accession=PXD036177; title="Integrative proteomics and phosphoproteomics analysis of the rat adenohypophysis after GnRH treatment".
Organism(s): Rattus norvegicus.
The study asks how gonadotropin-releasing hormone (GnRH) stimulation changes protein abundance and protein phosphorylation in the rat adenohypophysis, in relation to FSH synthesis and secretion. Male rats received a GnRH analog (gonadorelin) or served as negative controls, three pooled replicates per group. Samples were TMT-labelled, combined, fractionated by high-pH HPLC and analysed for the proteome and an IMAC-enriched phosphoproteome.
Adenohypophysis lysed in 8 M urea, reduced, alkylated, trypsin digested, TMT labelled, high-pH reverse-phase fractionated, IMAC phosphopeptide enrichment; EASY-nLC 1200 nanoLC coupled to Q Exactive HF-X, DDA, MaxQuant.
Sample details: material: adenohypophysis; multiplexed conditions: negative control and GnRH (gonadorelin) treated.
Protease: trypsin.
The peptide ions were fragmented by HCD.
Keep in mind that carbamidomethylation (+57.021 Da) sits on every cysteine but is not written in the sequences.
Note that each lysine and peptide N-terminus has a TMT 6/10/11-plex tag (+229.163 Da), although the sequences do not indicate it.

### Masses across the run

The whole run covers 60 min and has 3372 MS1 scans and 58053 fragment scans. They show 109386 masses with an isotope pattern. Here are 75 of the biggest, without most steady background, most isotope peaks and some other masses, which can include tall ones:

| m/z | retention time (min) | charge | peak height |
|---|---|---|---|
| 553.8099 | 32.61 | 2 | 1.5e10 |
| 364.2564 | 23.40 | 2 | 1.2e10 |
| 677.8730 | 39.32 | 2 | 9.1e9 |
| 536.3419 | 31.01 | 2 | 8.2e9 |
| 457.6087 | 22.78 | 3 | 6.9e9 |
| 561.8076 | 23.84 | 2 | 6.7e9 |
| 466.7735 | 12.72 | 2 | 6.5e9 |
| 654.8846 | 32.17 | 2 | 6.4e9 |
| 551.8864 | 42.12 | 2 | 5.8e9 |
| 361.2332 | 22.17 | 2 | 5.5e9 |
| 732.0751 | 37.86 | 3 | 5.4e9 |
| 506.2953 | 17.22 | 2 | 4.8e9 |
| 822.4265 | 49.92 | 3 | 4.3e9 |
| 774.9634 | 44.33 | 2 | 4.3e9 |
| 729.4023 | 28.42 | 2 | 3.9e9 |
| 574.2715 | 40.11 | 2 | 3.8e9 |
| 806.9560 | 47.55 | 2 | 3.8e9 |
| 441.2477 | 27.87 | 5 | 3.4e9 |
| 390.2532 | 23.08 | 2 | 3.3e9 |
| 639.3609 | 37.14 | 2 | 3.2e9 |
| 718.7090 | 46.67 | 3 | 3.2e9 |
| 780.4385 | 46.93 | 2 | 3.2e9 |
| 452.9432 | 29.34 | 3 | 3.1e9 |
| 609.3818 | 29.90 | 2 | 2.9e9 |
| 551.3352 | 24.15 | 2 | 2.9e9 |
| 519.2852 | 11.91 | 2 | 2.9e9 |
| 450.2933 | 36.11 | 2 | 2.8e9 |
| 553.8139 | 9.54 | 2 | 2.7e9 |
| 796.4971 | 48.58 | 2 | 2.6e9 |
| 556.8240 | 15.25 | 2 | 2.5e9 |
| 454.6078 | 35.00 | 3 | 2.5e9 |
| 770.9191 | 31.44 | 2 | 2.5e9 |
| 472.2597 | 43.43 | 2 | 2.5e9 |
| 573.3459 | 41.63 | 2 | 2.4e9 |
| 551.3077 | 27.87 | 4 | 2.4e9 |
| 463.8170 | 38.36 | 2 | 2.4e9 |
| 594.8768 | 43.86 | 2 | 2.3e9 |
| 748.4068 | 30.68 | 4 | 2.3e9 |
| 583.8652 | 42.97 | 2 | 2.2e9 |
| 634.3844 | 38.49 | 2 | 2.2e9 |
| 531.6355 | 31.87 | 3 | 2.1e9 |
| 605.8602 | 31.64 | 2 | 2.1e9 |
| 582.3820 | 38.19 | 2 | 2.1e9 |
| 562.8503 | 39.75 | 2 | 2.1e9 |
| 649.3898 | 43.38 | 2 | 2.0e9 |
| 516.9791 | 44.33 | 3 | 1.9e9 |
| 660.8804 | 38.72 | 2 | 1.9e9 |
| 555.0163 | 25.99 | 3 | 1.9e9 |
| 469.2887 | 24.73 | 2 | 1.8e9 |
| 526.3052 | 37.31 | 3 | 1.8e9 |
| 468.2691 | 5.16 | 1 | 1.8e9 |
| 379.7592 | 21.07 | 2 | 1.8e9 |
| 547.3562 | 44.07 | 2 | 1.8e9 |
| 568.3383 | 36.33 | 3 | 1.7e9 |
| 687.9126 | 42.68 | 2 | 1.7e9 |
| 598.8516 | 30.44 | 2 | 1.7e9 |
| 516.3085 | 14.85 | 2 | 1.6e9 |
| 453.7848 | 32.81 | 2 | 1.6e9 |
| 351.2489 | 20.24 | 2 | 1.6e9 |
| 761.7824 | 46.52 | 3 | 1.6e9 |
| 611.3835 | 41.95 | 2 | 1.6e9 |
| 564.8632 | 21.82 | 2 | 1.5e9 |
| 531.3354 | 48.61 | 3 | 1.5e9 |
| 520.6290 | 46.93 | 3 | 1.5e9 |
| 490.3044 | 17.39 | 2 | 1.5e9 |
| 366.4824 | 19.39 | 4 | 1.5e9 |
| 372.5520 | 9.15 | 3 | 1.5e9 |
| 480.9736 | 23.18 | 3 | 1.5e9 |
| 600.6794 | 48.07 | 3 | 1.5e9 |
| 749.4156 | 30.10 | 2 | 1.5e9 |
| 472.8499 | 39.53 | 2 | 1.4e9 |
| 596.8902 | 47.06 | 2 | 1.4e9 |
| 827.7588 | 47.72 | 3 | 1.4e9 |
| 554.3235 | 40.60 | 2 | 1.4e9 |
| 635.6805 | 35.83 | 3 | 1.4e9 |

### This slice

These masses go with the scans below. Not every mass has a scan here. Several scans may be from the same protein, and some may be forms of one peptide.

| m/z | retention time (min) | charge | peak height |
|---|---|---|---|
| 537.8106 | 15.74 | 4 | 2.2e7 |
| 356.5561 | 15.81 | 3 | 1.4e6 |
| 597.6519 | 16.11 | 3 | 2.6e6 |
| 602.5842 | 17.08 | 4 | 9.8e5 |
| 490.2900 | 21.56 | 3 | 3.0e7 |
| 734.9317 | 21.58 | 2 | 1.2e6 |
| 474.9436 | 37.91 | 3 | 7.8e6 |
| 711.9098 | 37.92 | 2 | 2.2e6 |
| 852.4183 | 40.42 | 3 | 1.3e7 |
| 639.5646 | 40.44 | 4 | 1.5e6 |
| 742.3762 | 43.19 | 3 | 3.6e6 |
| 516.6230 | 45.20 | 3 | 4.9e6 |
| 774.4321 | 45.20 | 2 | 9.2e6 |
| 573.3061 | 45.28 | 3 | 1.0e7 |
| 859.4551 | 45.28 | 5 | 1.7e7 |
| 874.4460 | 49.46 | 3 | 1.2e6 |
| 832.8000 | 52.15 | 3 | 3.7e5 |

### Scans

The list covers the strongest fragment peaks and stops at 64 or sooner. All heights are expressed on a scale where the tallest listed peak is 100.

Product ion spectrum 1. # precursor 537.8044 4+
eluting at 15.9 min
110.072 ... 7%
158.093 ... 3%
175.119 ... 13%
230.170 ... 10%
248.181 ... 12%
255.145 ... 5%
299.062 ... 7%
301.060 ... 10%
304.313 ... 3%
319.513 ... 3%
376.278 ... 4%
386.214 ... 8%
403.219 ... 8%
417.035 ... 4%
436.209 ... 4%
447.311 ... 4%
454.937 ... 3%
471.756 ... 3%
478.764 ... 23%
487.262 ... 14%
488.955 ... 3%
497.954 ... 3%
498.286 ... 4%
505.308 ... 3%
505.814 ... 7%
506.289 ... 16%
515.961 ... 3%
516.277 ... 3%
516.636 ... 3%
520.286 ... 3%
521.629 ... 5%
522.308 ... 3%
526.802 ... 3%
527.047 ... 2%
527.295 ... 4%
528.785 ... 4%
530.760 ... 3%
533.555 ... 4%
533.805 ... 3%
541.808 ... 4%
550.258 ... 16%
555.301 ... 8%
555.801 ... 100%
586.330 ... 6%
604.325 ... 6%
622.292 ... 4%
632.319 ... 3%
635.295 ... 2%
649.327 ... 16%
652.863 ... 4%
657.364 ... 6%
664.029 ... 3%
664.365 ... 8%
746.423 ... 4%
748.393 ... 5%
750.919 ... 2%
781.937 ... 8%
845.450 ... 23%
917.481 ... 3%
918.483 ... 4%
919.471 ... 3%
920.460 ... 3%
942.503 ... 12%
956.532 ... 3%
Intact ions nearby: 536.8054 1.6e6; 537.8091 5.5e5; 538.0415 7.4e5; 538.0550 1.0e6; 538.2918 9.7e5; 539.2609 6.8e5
Ion assignments: 175.119 is y(1); 386.214 is y(4); 487.262 is y(5); 586.330 is y(6); 657.364 is y(7); 845.450 is y(9); 746.423 is b(9)++; 497.954 is b(9)+++; 781.937 is b(10)++; 521.629 is b(10)+++; 158.093 is y(1)-NH3; 255.145 is y(2)-NH3; 533.555 is p-NH3++++; 230.170 is whole tag; 498.286 is b(9)+++ iso1; 533.805 is p-NH3++++ iso1
Possible identities:
1. KGYRPENSTAVTGGPR | 0.90
Protein: Activating signal cointegrator 1 complex subunit 2 (Ascc2, A0A8I6ANY1)

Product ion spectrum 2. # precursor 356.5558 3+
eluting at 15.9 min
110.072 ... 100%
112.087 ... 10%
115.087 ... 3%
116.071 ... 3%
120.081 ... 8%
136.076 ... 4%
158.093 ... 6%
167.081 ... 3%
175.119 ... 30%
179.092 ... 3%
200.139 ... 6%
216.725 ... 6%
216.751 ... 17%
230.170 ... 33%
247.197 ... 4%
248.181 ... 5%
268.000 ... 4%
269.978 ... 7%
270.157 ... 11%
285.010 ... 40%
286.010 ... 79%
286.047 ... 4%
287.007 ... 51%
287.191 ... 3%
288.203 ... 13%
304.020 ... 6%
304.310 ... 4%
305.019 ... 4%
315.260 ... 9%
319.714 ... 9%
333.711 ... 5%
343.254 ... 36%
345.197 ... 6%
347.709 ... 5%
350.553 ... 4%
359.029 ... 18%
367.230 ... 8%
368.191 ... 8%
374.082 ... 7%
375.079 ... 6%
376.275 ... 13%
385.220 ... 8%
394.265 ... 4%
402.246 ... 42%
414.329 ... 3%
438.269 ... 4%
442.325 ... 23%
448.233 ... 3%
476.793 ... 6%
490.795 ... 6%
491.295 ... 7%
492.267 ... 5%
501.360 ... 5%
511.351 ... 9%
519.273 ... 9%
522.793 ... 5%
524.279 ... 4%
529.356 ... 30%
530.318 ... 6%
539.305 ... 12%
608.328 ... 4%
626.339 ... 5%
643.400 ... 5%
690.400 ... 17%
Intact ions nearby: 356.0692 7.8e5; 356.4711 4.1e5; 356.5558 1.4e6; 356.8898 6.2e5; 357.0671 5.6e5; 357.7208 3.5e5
Ion assignments: 175.119 is y(1); 288.203 is y(2); 402.246 is y(3); 539.305 is y(4); 270.157 is y(4)++; 626.339 is y(5); 343.254 is b(1); 442.325 is b(2); 529.356 is b(3); 333.711 is b(4)++; 158.093 is y(1)-NH3; 385.220 is y(3)-NH3; 608.328 is y(5)-H2O; 438.269 is b(6)-H2O++; 315.260 is a(1); 414.329 is a(2); 501.360 is a(3); 350.553 is p-H2O+++; 110.072 is imm H; 112.087 is imm R-NH3; 230.170 is whole tag
Possible identities:
1. LVSHNIR | 0.99
Protein: Neurobeachin-like 1 (Nbeal1, A0A8I6AQT8)

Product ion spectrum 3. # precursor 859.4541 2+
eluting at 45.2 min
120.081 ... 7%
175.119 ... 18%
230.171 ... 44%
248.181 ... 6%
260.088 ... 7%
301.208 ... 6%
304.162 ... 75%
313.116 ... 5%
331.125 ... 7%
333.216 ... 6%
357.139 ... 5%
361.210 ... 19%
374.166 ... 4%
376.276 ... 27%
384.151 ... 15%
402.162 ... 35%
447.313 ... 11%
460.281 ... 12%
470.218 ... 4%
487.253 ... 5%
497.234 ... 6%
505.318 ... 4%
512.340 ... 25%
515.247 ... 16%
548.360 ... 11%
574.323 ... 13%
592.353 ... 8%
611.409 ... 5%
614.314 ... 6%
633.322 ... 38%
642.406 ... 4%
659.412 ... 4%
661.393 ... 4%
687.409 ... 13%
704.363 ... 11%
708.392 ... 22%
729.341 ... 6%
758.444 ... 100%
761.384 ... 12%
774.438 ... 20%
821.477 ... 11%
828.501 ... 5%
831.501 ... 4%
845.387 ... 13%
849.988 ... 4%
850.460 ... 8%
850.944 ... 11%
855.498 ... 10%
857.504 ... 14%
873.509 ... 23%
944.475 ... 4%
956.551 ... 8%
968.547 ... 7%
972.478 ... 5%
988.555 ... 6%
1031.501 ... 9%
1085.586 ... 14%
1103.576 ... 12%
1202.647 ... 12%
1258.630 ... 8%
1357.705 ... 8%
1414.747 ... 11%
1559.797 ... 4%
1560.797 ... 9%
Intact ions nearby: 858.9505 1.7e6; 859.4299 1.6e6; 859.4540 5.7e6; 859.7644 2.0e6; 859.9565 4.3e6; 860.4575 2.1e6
Ion assignments: 175.119 is y(1); 304.162 is y(2); 633.322 is y(5); 944.475 is y(8); 1031.501 is y(9); 1258.630 is y(11); 1357.705 is y(12); 361.210 is b(1); 460.281 is b(2); 574.323 is b(3); 687.409 is b(4); 774.438 is b(5); 873.509 is b(6); 1085.586 is b(8); 1414.747 is b(11); 402.162 is y(3)-NH3; 515.247 is y(4)-NH3; 855.498 is b(6)-H2O; 333.216 is a(1); 659.412 is a(4); 850.944 is p-NH3++; 230.171 is whole tag
Possible identities:
1. MVNLSVPDTIDER | 0.99
Protein: Lymphocyte cytosolic protein 1 (Lcp1, A0A8I6G984)

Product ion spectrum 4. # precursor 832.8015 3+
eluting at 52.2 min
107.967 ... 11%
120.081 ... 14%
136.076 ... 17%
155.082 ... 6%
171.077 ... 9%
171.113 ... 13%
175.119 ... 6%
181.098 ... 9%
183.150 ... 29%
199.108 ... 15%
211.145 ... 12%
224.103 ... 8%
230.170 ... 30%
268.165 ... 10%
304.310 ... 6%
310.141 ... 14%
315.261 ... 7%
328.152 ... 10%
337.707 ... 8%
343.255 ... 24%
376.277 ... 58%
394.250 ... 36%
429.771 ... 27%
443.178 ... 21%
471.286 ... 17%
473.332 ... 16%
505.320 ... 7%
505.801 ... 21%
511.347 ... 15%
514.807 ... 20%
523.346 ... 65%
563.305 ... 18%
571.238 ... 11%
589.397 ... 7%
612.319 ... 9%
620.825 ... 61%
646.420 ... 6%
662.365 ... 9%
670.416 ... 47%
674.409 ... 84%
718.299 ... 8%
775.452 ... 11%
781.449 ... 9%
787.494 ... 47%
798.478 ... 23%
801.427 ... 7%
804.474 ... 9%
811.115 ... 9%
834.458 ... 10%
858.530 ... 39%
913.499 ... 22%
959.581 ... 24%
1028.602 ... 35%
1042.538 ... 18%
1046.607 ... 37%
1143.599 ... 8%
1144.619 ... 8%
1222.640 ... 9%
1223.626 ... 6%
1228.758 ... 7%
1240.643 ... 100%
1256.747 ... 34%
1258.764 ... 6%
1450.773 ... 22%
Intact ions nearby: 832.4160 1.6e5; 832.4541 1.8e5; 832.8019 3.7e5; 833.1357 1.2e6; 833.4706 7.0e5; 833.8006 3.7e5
Ion assignments: 376.277 is y(1); 523.346 is y(2); 670.416 is y(3); 798.478 is y(4); 913.499 is y(5); 1042.538 is y(6); 1143.599 is y(7); 1240.643 is y(8); 620.825 is y(8)++; 1450.773 is y(10); 343.255 is b(1); 511.347 is b(3); 674.409 is b(4); 787.494 is b(5); 858.530 is b(6); 959.581 is b(7); 1046.607 is b(8); 1256.747 is b(10); 781.449 is y(4)-NH3; 1222.640 is y(8)-H2O; 1223.626 is y(8)-NH3; 1028.602 is b(8)-H2O; 315.261 is a(1); 1228.758 is a(10); 171.113 is int(PT-CO); 181.098 is int(PT-H2O); 183.150 is int(PI-CO); 199.108 is int(PT); 211.145 is int(PI); 310.141 is int(PTE-H2O); 328.152 is int(PTE); 443.178 is int(PTED); 571.238 is int(PTEDQ); 120.081 is imm F; 136.076 is imm Y; 230.170 is whole tag
Possible identities:
1. LPAYLATSPIPTEDQFFK | 0.99
Protein: phosphatidate phosphatase (Lpin2, A0A0G2JY62)

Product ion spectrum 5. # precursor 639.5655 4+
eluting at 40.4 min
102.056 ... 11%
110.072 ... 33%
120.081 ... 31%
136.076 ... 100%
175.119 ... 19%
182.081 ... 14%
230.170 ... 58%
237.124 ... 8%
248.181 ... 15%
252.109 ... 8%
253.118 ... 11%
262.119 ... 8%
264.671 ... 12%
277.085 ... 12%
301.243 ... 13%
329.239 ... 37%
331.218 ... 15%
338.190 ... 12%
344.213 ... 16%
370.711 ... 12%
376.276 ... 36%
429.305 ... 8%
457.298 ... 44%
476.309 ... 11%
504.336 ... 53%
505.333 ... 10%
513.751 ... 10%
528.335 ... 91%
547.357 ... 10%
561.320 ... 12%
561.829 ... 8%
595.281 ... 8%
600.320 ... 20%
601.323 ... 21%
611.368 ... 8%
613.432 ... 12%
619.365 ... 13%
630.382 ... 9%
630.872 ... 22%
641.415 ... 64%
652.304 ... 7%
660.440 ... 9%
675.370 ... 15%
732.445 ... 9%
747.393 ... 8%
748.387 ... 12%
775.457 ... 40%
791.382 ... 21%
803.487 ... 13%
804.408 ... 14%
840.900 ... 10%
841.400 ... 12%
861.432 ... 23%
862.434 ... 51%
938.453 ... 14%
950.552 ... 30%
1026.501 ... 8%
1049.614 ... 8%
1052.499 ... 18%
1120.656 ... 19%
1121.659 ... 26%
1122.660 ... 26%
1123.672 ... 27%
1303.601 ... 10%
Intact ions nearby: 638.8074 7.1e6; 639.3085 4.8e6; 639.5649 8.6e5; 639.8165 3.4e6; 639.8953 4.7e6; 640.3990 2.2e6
Ion assignments: 175.119 is y(1); 791.382 is y(6); 938.453 is y(7); 1052.499 is y(8); 595.281 is y(9)++; 1303.601 is y(10); 652.304 is y(10)++; 840.900 is y(13)++; 344.213 is b(1); 457.298 is b(2); 528.335 is b(3); 675.370 is b(4); 804.408 is b(5); 611.368 is b(4)-CH4SO; 429.305 is a(2); 102.056 is imm E; 110.072 is imm H; 120.081 is imm F; 136.076 is imm Y; 230.170 is whole tag; 841.400 is y(13)++ iso1
Possible identities:
1. NLAM(ox)EATYINHNFSQQCLR | 0.99
Protein: Eukaryotic translation initiation factor 3 subunit D (Eif3d, Q6AYK8)
Probable co-eluting peptide: VFALDQK (2+, m/z 639.90): 376.276 is y(1); 476.309 is b(2); 504.336 is y(2); 619.365 is y(3); 732.445 is y(4); 775.457 is b(5); 803.487 is y(5); 950.552 is y(6)

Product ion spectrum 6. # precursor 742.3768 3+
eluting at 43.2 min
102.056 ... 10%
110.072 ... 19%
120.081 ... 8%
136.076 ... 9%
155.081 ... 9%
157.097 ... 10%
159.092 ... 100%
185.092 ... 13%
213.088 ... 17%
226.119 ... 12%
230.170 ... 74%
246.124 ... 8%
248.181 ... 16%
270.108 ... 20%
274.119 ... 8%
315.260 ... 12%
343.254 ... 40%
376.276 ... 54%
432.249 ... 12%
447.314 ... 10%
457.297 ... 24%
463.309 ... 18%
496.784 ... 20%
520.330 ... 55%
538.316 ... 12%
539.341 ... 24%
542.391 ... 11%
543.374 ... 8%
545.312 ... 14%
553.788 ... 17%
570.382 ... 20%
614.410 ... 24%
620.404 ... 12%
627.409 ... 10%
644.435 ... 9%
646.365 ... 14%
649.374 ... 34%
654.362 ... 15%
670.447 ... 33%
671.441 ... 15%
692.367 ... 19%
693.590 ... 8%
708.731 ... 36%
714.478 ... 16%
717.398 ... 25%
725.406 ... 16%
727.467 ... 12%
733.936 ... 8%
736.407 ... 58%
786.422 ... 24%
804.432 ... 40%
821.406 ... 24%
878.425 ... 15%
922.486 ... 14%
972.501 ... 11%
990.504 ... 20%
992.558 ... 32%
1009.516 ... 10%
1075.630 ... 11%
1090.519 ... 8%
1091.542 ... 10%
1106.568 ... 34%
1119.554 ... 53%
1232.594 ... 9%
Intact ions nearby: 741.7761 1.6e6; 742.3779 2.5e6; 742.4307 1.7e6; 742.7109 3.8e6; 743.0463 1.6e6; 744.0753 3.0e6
Ion assignments: 376.276 is y(1); 463.309 is y(2); 520.330 is y(3); 649.374 is y(4); 736.407 is y(5); 922.486 is y(6); 1009.516 is y(7); 1106.568 is y(8); 553.788 is y(8)++; 545.312 is b(3); 646.365 is b(4); 717.398 is b(5); 804.432 is b(6); 990.504 is b(7); 1119.554 is b(8); 786.422 is b(6)-H2O; 972.501 is b(7)-H2O; 157.097 is int(PS-CO); 185.092 is int(PS); 246.124 is int(SW-CO); 274.119 is int(SW); 102.056 is imm E; 159.092 is imm W; 230.170 is whole tag
Possible identities:
1. ESVTASWEPSWSEGSK | 0.99
Protein: LIM domain 7 (Lmo7, A0ABK0LP56)

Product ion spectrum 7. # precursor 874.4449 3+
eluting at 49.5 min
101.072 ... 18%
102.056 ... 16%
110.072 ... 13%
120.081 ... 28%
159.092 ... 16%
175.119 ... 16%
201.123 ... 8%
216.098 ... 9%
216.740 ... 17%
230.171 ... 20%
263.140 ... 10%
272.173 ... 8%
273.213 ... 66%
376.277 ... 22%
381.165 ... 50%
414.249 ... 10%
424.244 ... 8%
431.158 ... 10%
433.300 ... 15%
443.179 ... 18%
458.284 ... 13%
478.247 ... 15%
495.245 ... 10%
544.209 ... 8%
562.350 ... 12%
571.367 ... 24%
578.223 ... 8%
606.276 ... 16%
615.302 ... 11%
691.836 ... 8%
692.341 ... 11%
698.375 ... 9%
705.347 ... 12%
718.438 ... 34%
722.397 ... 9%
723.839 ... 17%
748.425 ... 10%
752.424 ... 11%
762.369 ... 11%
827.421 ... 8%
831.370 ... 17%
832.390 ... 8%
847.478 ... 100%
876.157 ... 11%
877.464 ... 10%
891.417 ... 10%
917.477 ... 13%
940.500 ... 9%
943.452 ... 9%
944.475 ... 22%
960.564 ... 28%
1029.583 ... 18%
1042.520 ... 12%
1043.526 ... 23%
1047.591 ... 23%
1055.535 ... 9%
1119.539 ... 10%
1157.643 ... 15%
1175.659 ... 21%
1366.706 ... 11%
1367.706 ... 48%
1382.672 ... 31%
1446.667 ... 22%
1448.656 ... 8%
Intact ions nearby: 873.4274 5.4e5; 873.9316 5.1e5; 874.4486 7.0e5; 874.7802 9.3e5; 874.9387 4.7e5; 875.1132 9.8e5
Ion assignments: 175.119 is y(1); 478.247 is y(4); 615.302 is y(5); 762.369 is y(6); 891.417 is y(7); 1119.539 is y(9); 1446.667 is y(12); 723.839 is y(12)++; 831.370 is y(14)++; 458.284 is b(2); 571.367 is b(3); 718.438 is b(4); 847.478 is b(5); 960.564 is b(6); 1047.591 is b(7); 1175.659 is b(8); 414.249 is y(4)-CH4SO; 698.375 is y(6)-CH4SO; 827.421 is y(7)-CH4SO; 940.500 is y(8)-CH4SO; 1055.535 is y(9)-CH4SO; 1382.672 is y(12)-CH4SO; 691.836 is y(12)-CH4SO++; 943.452 is y(16)-H2O++; 1029.583 is b(7)-H2O; 1157.643 is b(8)-H2O; 201.123 is int(IS); 216.098 is int(SQ); 443.179 is int(PTED); 101.072 is imm Q; 102.056 is imm E; 110.072 is imm H; 120.081 is imm F; 230.171 is whole tag; 692.341 is y(12)-CH4SO++ iso1
Possible identities:
1. LDLFEISQPTEDLEFHGVM(ox)R | 0.99
Protein: Afadin (Afdn, O35889)

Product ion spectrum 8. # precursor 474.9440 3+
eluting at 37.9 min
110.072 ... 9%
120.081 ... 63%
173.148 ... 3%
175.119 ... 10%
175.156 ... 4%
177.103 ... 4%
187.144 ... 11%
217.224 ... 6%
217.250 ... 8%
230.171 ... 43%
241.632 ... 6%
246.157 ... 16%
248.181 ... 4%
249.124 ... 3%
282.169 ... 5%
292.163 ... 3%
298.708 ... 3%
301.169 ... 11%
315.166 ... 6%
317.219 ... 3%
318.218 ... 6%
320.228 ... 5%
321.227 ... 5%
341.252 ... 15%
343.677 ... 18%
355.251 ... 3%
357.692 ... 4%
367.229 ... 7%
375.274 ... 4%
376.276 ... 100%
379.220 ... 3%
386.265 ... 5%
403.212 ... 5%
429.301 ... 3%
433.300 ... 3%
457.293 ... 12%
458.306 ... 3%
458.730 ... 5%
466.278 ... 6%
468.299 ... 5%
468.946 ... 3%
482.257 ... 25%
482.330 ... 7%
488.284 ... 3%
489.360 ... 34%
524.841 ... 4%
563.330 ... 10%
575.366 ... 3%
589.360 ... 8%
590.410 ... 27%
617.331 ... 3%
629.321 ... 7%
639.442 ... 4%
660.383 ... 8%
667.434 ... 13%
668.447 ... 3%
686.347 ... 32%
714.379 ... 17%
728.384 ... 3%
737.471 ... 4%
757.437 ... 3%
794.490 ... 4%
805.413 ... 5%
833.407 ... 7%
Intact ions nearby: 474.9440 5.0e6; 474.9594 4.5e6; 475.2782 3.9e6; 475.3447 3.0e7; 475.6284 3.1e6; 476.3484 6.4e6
Ion assignments: 376.276 is y(1); 489.360 is y(2); 590.410 is y(3); 737.471 is y(4); 794.490 is y(5); 367.229 is b(1); 482.257 is b(2); 241.632 is b(2)++; 629.321 is b(3); 315.166 is b(3)++; 686.347 is b(4); 343.677 is b(4)++; 833.407 is b(5); 458.730 is b(6)-H2O++; 249.124 is int(FT); 110.072 is imm H; 120.081 is imm F; 230.171 is whole tag
Possible identities:
1. HDFGFTIK | 0.99
Protein: LIM domain 7 (Lmo7, A0ABK0LP56)
Probable co-eluting peptide: NLPLPPPPPPR (3+, m/z 475.29): 175.119 is y(1); 466.278 is y(4); 563.330 is y(5); 660.383 is y(6); 667.434 is b(4); 757.437 is y(7)

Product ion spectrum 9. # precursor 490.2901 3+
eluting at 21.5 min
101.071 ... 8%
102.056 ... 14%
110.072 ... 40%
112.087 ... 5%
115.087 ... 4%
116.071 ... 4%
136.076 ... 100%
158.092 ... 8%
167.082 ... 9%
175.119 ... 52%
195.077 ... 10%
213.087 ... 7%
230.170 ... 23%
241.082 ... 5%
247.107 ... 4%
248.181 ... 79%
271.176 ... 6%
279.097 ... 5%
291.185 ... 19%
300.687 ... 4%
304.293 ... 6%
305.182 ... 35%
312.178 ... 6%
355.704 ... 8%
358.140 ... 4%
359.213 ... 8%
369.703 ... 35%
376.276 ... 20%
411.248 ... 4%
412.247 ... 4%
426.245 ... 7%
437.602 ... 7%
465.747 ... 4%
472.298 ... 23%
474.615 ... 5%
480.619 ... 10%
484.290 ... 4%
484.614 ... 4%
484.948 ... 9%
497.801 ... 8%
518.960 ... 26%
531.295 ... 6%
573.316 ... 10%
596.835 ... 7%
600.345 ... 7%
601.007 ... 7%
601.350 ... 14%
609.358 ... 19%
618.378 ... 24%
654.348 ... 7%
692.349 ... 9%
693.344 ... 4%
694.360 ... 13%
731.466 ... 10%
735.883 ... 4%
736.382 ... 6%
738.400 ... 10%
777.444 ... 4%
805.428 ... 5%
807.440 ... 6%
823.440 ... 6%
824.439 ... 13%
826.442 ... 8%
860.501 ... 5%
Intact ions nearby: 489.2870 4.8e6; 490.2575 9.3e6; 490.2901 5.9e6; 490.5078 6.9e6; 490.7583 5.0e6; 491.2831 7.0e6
Ion assignments: 376.276 is y(1); 618.378 is y(3); 731.466 is y(4); 860.501 is y(5); 359.213 is b(1); 472.298 is b(2); 609.358 is b(3); 305.182 is b(3)++; 738.400 is b(4); 369.703 is b(4)++; 426.245 is b(5)++; 601.350 is y(3)-NH3; 484.290 is p-H2O+++; 484.614 is p-NH3+++; 101.071 is imm Q; 102.056 is imm E; 110.072 is imm H; 230.170 is whole tag
Possible identities:
1. EIHELQNK | 0.99
Protein: Afadin (Afdn, O35889)

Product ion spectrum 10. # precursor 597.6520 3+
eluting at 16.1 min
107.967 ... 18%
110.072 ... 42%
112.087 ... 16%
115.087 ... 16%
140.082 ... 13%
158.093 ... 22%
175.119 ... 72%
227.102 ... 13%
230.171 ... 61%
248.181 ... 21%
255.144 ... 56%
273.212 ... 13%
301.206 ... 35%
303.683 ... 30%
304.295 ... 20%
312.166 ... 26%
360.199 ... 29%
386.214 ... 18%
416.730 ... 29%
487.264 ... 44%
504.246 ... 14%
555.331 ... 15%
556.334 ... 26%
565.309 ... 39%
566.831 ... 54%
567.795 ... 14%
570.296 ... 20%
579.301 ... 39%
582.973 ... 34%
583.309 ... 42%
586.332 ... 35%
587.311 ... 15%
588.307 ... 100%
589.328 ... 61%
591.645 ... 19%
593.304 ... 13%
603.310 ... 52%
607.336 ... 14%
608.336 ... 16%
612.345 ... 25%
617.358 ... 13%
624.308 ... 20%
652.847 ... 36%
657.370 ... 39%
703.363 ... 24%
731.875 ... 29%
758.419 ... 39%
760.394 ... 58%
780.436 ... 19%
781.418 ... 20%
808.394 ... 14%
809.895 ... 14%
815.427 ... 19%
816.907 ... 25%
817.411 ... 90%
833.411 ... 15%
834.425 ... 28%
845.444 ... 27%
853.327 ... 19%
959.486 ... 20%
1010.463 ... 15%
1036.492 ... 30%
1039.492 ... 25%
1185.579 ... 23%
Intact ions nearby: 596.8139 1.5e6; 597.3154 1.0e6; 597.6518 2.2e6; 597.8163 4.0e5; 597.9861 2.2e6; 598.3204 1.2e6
Relative to scan 1, the neutral mass is about 357.25 Da lighter. Shared peaks include that scan's y(1), y(4), y(5), y(6), y(7) and y(9). Moved by the same mass, divided by the ion's charge: that scan's b(9)++ to 567.795 (b(8)++ here), b(10)++ to 603.310 (b(9)++ here).
Ion assignments: 175.119 is y(1); 386.214 is y(4); 487.264 is y(5); 586.332 is y(6); 657.370 is y(7); 758.419 is y(8); 845.444 is y(9); 959.486 is y(10); 1185.579 is y(12); 593.304 is y(12)++; 303.683 is b(3)++; 416.730 is b(5)++; 567.795 is b(8)++; 603.310 is b(9)++; 652.847 is b(10)++; 703.363 is b(11)++; 731.875 is b(12)++; 760.394 is b(13)++; 158.093 is y(1)-NH3; 255.144 is y(2)-NH3; 312.166 is y(3)-NH3; 589.328 is b(3)-NH3; 815.427 is b(5)-NH3; 591.645 is p-H2O+++; 227.102 is int(PE); 112.087 is imm R-NH3; 230.171 is whole tag
Possible identities:
1. GYRPENSTAVTGGPR | 0.99
Protein: Activating signal cointegrator 1 complex subunit 2 (Ascc2, A0A8I6ANY1)

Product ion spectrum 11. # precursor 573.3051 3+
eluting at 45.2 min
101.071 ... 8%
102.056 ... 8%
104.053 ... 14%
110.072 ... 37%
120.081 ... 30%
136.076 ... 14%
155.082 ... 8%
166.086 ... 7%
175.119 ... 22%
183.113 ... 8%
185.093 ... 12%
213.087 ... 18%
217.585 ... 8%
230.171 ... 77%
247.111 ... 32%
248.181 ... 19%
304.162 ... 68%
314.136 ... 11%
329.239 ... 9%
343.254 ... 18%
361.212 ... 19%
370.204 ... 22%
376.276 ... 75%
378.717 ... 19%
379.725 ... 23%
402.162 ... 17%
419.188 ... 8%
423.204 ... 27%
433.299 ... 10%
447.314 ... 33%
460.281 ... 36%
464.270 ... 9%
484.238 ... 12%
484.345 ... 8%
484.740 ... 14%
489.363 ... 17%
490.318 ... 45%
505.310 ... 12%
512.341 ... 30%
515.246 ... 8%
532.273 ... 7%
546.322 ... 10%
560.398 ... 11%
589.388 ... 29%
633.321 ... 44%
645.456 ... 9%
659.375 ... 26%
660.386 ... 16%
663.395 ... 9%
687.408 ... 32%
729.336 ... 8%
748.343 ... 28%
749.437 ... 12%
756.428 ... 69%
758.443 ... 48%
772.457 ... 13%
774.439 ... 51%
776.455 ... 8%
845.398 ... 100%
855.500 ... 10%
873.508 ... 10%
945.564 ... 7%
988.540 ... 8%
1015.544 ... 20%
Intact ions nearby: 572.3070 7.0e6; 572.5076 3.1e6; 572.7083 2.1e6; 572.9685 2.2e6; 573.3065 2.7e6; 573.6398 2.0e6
Same neutral mass as scan 3, in a different charge state and at about the same time. Recurring here: scan 3's b(1), b(2), b(4), b(5), b(6), y(1), y(2) and y(5).
Ion assignments: 175.119 is y(1); 304.162 is y(2); 419.188 is y(3); 532.273 is y(4); 633.321 is y(5); 748.343 is y(6); 845.398 is y(7); 423.204 is y(7)++; 361.212 is b(1); 460.281 is b(2); 687.408 is b(4); 774.439 is b(5); 873.508 is b(6); 402.162 is y(3)-NH3; 515.246 is y(4)-NH3; 756.428 is b(5)-H2O; 855.500 is b(6)-H2O; 546.322 is a(3); 314.136 is int(PDT); 102.056 is imm E; 104.053 is imm M; 230.171 is whole tag
Possible identities:
1. MVNLSVPDTIDER | 0.99
Protein: Lymphocyte cytosolic protein 1 (Lcp1, A0A8I6G984)
Probable co-eluting peptide: AFGPGLEGGLVNK (3+, m/z 573.01): 376.276 is y(1); 490.318 is y(2); 589.388 is y(3); 659.375 is b(5); 772.457 is b(6); 945.564 is y(7); 1015.544 is b(9)

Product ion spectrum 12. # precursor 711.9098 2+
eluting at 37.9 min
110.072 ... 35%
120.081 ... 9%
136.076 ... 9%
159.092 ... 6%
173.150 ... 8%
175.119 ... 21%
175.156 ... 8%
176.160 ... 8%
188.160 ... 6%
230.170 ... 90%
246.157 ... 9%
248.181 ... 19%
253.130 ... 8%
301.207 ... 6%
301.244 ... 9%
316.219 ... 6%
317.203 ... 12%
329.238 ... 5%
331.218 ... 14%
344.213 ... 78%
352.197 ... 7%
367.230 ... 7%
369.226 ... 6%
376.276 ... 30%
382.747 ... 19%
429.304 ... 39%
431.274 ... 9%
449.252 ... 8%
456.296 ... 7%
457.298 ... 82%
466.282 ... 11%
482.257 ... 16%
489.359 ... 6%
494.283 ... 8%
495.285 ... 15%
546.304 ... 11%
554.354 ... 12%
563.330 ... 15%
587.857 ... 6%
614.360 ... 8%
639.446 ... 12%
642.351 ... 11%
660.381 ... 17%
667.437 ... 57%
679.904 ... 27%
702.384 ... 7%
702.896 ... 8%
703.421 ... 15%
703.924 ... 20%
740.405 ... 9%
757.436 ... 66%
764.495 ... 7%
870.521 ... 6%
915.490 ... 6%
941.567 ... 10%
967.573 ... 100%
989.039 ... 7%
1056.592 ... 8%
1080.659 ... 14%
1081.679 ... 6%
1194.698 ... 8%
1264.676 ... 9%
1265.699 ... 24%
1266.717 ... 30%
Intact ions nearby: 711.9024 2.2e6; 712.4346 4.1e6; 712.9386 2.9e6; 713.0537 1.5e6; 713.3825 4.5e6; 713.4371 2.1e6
Same neutral mass as scan 8, in a different charge state and at about the same time. Recurring here: that scan's b(1), b(2), y(1) and y(2).
Ion assignments: 376.276 is y(1); 489.359 is y(2); 941.567 is y(6); 1056.592 is y(7); 367.230 is b(1); 482.257 is b(2); 110.072 is imm H; 120.081 is imm F; 230.170 is whole tag
Possible identities:
1. HDFGFTIK | 0.90
Protein: LIM domain 7 (Lmo7, A0ABK0LP56)
Probable co-eluting peptide: NLPLPPPPPPR (2+, m/z 712.43): 175.119 is y(1); 369.226 is y(3); 457.298 is b(2); 554.354 is b(3); 563.330 is y(5); 660.381 is y(6); 667.437 is b(4); 757.436 is y(7); 870.521 is y(8); 967.573 is y(9); 1080.659 is y(10)

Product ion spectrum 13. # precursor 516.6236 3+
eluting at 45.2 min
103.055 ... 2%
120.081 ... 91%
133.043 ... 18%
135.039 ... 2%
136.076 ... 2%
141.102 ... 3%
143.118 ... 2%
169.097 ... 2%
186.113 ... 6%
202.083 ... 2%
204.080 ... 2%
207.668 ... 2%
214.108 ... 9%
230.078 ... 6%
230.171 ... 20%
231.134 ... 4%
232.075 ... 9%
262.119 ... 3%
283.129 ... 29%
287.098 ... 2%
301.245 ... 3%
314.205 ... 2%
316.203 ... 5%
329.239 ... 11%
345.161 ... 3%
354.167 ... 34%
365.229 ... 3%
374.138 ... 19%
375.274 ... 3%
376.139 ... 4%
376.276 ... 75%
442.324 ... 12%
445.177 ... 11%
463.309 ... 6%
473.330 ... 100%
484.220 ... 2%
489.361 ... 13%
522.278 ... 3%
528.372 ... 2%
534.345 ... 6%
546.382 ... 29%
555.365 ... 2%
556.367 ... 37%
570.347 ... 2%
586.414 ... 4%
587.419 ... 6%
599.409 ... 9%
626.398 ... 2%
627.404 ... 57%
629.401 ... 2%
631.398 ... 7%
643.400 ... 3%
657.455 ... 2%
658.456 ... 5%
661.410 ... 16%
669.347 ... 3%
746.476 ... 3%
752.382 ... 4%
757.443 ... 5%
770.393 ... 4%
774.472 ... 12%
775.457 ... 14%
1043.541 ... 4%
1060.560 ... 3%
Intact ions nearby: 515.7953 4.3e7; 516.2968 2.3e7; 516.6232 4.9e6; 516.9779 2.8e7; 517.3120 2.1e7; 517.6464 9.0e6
Ion assignments: 376.276 is y(1); 463.309 is y(2); 534.345 is y(3); 631.398 is y(4); 316.203 is y(4)++; 522.278 is b(2); 669.347 is b(3); 770.393 is b(4); 752.382 is b(4)-H2O; 120.081 is imm F; 136.076 is imm Y; 230.171 is whole tag
Possible identities:
1. EYFTFPASK | 0.99
Protein: Afadin (Afdn, O35889)
Probable co-eluting peptide: VINAFNDGLK (3+, m/z 516.98): 442.324 is b(2); 489.361 is y(2); 546.382 is y(3); 556.367 is b(3); 627.404 is b(4); 661.410 is y(4); 774.472 is b(5); 775.457 is y(5); 1060.560 is b(8)

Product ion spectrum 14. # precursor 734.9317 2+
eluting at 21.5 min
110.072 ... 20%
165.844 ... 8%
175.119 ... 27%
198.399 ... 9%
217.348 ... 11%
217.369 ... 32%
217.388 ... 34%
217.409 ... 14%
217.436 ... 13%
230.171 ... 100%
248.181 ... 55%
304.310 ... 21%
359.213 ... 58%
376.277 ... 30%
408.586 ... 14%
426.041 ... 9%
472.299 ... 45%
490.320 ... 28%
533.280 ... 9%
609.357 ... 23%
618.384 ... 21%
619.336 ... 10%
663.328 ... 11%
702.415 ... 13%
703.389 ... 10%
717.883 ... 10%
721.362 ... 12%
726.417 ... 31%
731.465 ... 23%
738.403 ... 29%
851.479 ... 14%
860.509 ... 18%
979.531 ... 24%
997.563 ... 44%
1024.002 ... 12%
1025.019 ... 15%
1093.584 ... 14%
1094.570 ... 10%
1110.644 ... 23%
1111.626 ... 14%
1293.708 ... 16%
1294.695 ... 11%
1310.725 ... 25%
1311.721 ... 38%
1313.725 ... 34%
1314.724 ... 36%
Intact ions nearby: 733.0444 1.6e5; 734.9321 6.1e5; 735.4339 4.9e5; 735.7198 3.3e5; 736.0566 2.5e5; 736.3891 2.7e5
Same neutral mass as scan 9, in a different charge state and at about the same time. Shared peaks include that scan's b(1), b(2), b(3), b(4), y(1), y(3), y(4) and y(5).
Ion assignments: 376.277 is y(1); 490.320 is y(2); 618.384 is y(3); 731.465 is y(4); 860.509 is y(5); 997.563 is y(6); 1110.644 is y(7); 359.213 is b(1); 472.299 is b(2); 609.357 is b(3); 738.403 is b(4); 851.479 is b(5); 979.531 is b(6); 1093.584 is b(7); 726.417 is p-NH3++; 110.072 is imm H; 230.171 is whole tag
Possible identities:
1. EIHELQNK | 0.99
Protein: Afadin (Afdn, O35889)

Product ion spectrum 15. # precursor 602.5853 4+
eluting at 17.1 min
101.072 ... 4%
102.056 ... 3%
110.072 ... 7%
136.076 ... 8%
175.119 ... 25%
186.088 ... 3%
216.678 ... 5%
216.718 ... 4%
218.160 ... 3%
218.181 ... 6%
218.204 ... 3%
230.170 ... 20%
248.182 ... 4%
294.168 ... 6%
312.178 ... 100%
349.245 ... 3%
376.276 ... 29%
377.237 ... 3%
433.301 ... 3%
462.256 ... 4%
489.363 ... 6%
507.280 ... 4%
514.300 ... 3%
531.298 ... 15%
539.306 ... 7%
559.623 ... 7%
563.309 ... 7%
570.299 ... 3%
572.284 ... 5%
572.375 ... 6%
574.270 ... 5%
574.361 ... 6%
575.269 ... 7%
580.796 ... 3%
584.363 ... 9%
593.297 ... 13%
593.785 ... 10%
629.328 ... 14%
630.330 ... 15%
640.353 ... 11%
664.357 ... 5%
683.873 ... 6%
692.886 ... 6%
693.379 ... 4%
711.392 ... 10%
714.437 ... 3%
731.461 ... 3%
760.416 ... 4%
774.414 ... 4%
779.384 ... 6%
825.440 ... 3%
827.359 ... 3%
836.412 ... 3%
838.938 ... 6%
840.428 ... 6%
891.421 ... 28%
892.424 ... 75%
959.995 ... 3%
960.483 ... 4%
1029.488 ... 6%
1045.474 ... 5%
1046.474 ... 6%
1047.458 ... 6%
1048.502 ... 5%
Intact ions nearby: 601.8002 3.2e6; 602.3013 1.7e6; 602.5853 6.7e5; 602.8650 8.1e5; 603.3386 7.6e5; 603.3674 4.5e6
Ion assignments: 376.276 is y(1); 489.363 is y(2); 731.461 is y(4); 584.363 is b(3); 692.886 is b(11)++; 462.256 is b(11)+++; 774.414 is b(12)++; 838.938 is b(13)++; 559.623 is b(13)+++; 959.995 is b(15)++; 714.437 is y(4)-NH3; 640.353 is b(10)-H2O++; 683.873 is b(11)-H2O++; 101.072 is imm Q; 102.056 is imm E; 136.076 is imm Y; 230.170 is whole tag
Possible identities:
1. RTPGRPTSSQSYEQNIK | 0.90
Protein: Eukaryotic translation initiation factor 4E type 2 (Eif4e2, A0A0U1RRU1)

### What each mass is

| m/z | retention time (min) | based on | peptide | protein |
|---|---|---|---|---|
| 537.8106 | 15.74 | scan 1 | KGYRPENSTAVTGGPR | Ascc2 |
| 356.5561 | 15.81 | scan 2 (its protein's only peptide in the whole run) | LVSHNIR | Nbeal1 (rests on one peptide) |
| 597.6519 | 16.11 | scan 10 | GYRPENSTAVTGGPR | Ascc2 |
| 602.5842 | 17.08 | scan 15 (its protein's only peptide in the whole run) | RTPGRPTSSQSYEQNIK | Eif4e2 (rests on one peptide) |
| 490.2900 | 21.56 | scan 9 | EIHELQNK | Afdn |
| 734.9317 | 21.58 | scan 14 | EIHELQNK | Afdn |
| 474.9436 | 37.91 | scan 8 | HDFGFTIK | Lmo7 |
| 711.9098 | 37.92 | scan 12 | HDFGFTIK | Lmo7 |
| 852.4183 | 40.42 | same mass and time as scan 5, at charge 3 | NLAM(ox)EATYINHNFSQQCLR | Eif3d |
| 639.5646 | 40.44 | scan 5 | NLAM(ox)EATYINHNFSQQCLR | Eif3d |
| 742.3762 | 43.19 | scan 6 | ESVTASWEPSWSEGSK | Lmo7 |
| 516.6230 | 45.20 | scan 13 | EYFTFPASK | Afdn |
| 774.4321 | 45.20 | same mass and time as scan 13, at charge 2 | EYFTFPASK | Afdn |
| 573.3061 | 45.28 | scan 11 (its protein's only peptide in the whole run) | MVNLSVPDTIDER | Lcp1 (rests on one peptide) |
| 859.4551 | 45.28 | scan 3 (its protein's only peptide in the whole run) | MVNLSVPDTIDER | Lcp1 (rests on one peptide) |
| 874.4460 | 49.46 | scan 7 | LDLFEISQPTEDLEFHGVM(ox)R | Afdn |
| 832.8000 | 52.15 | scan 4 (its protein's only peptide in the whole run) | LPAYLATSPIPTEDQFFK | Lpin2 (rests on one peptide) |

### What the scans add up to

- Scans 1 and 10: 2 peptides of Activating signal cointegrator 1 complex subunit 2 (Ascc2, A0A8I6ANY1). These scans cover residues 692-707 of its 749 residues.
- Scans 6, 8 and 12: 2 peptides of LIM domain 7 (Lmo7, A0ABK0LP56). These scans cover residues 1080-1087 and 1320-1335 of its 1729 residues.
- Scans 7, 9, 13 and 14: 3 peptides of Afadin (Afdn, O35889). These scans cover residues 25-44, 1236-1244 and 1544-1551 of its 1829 residues.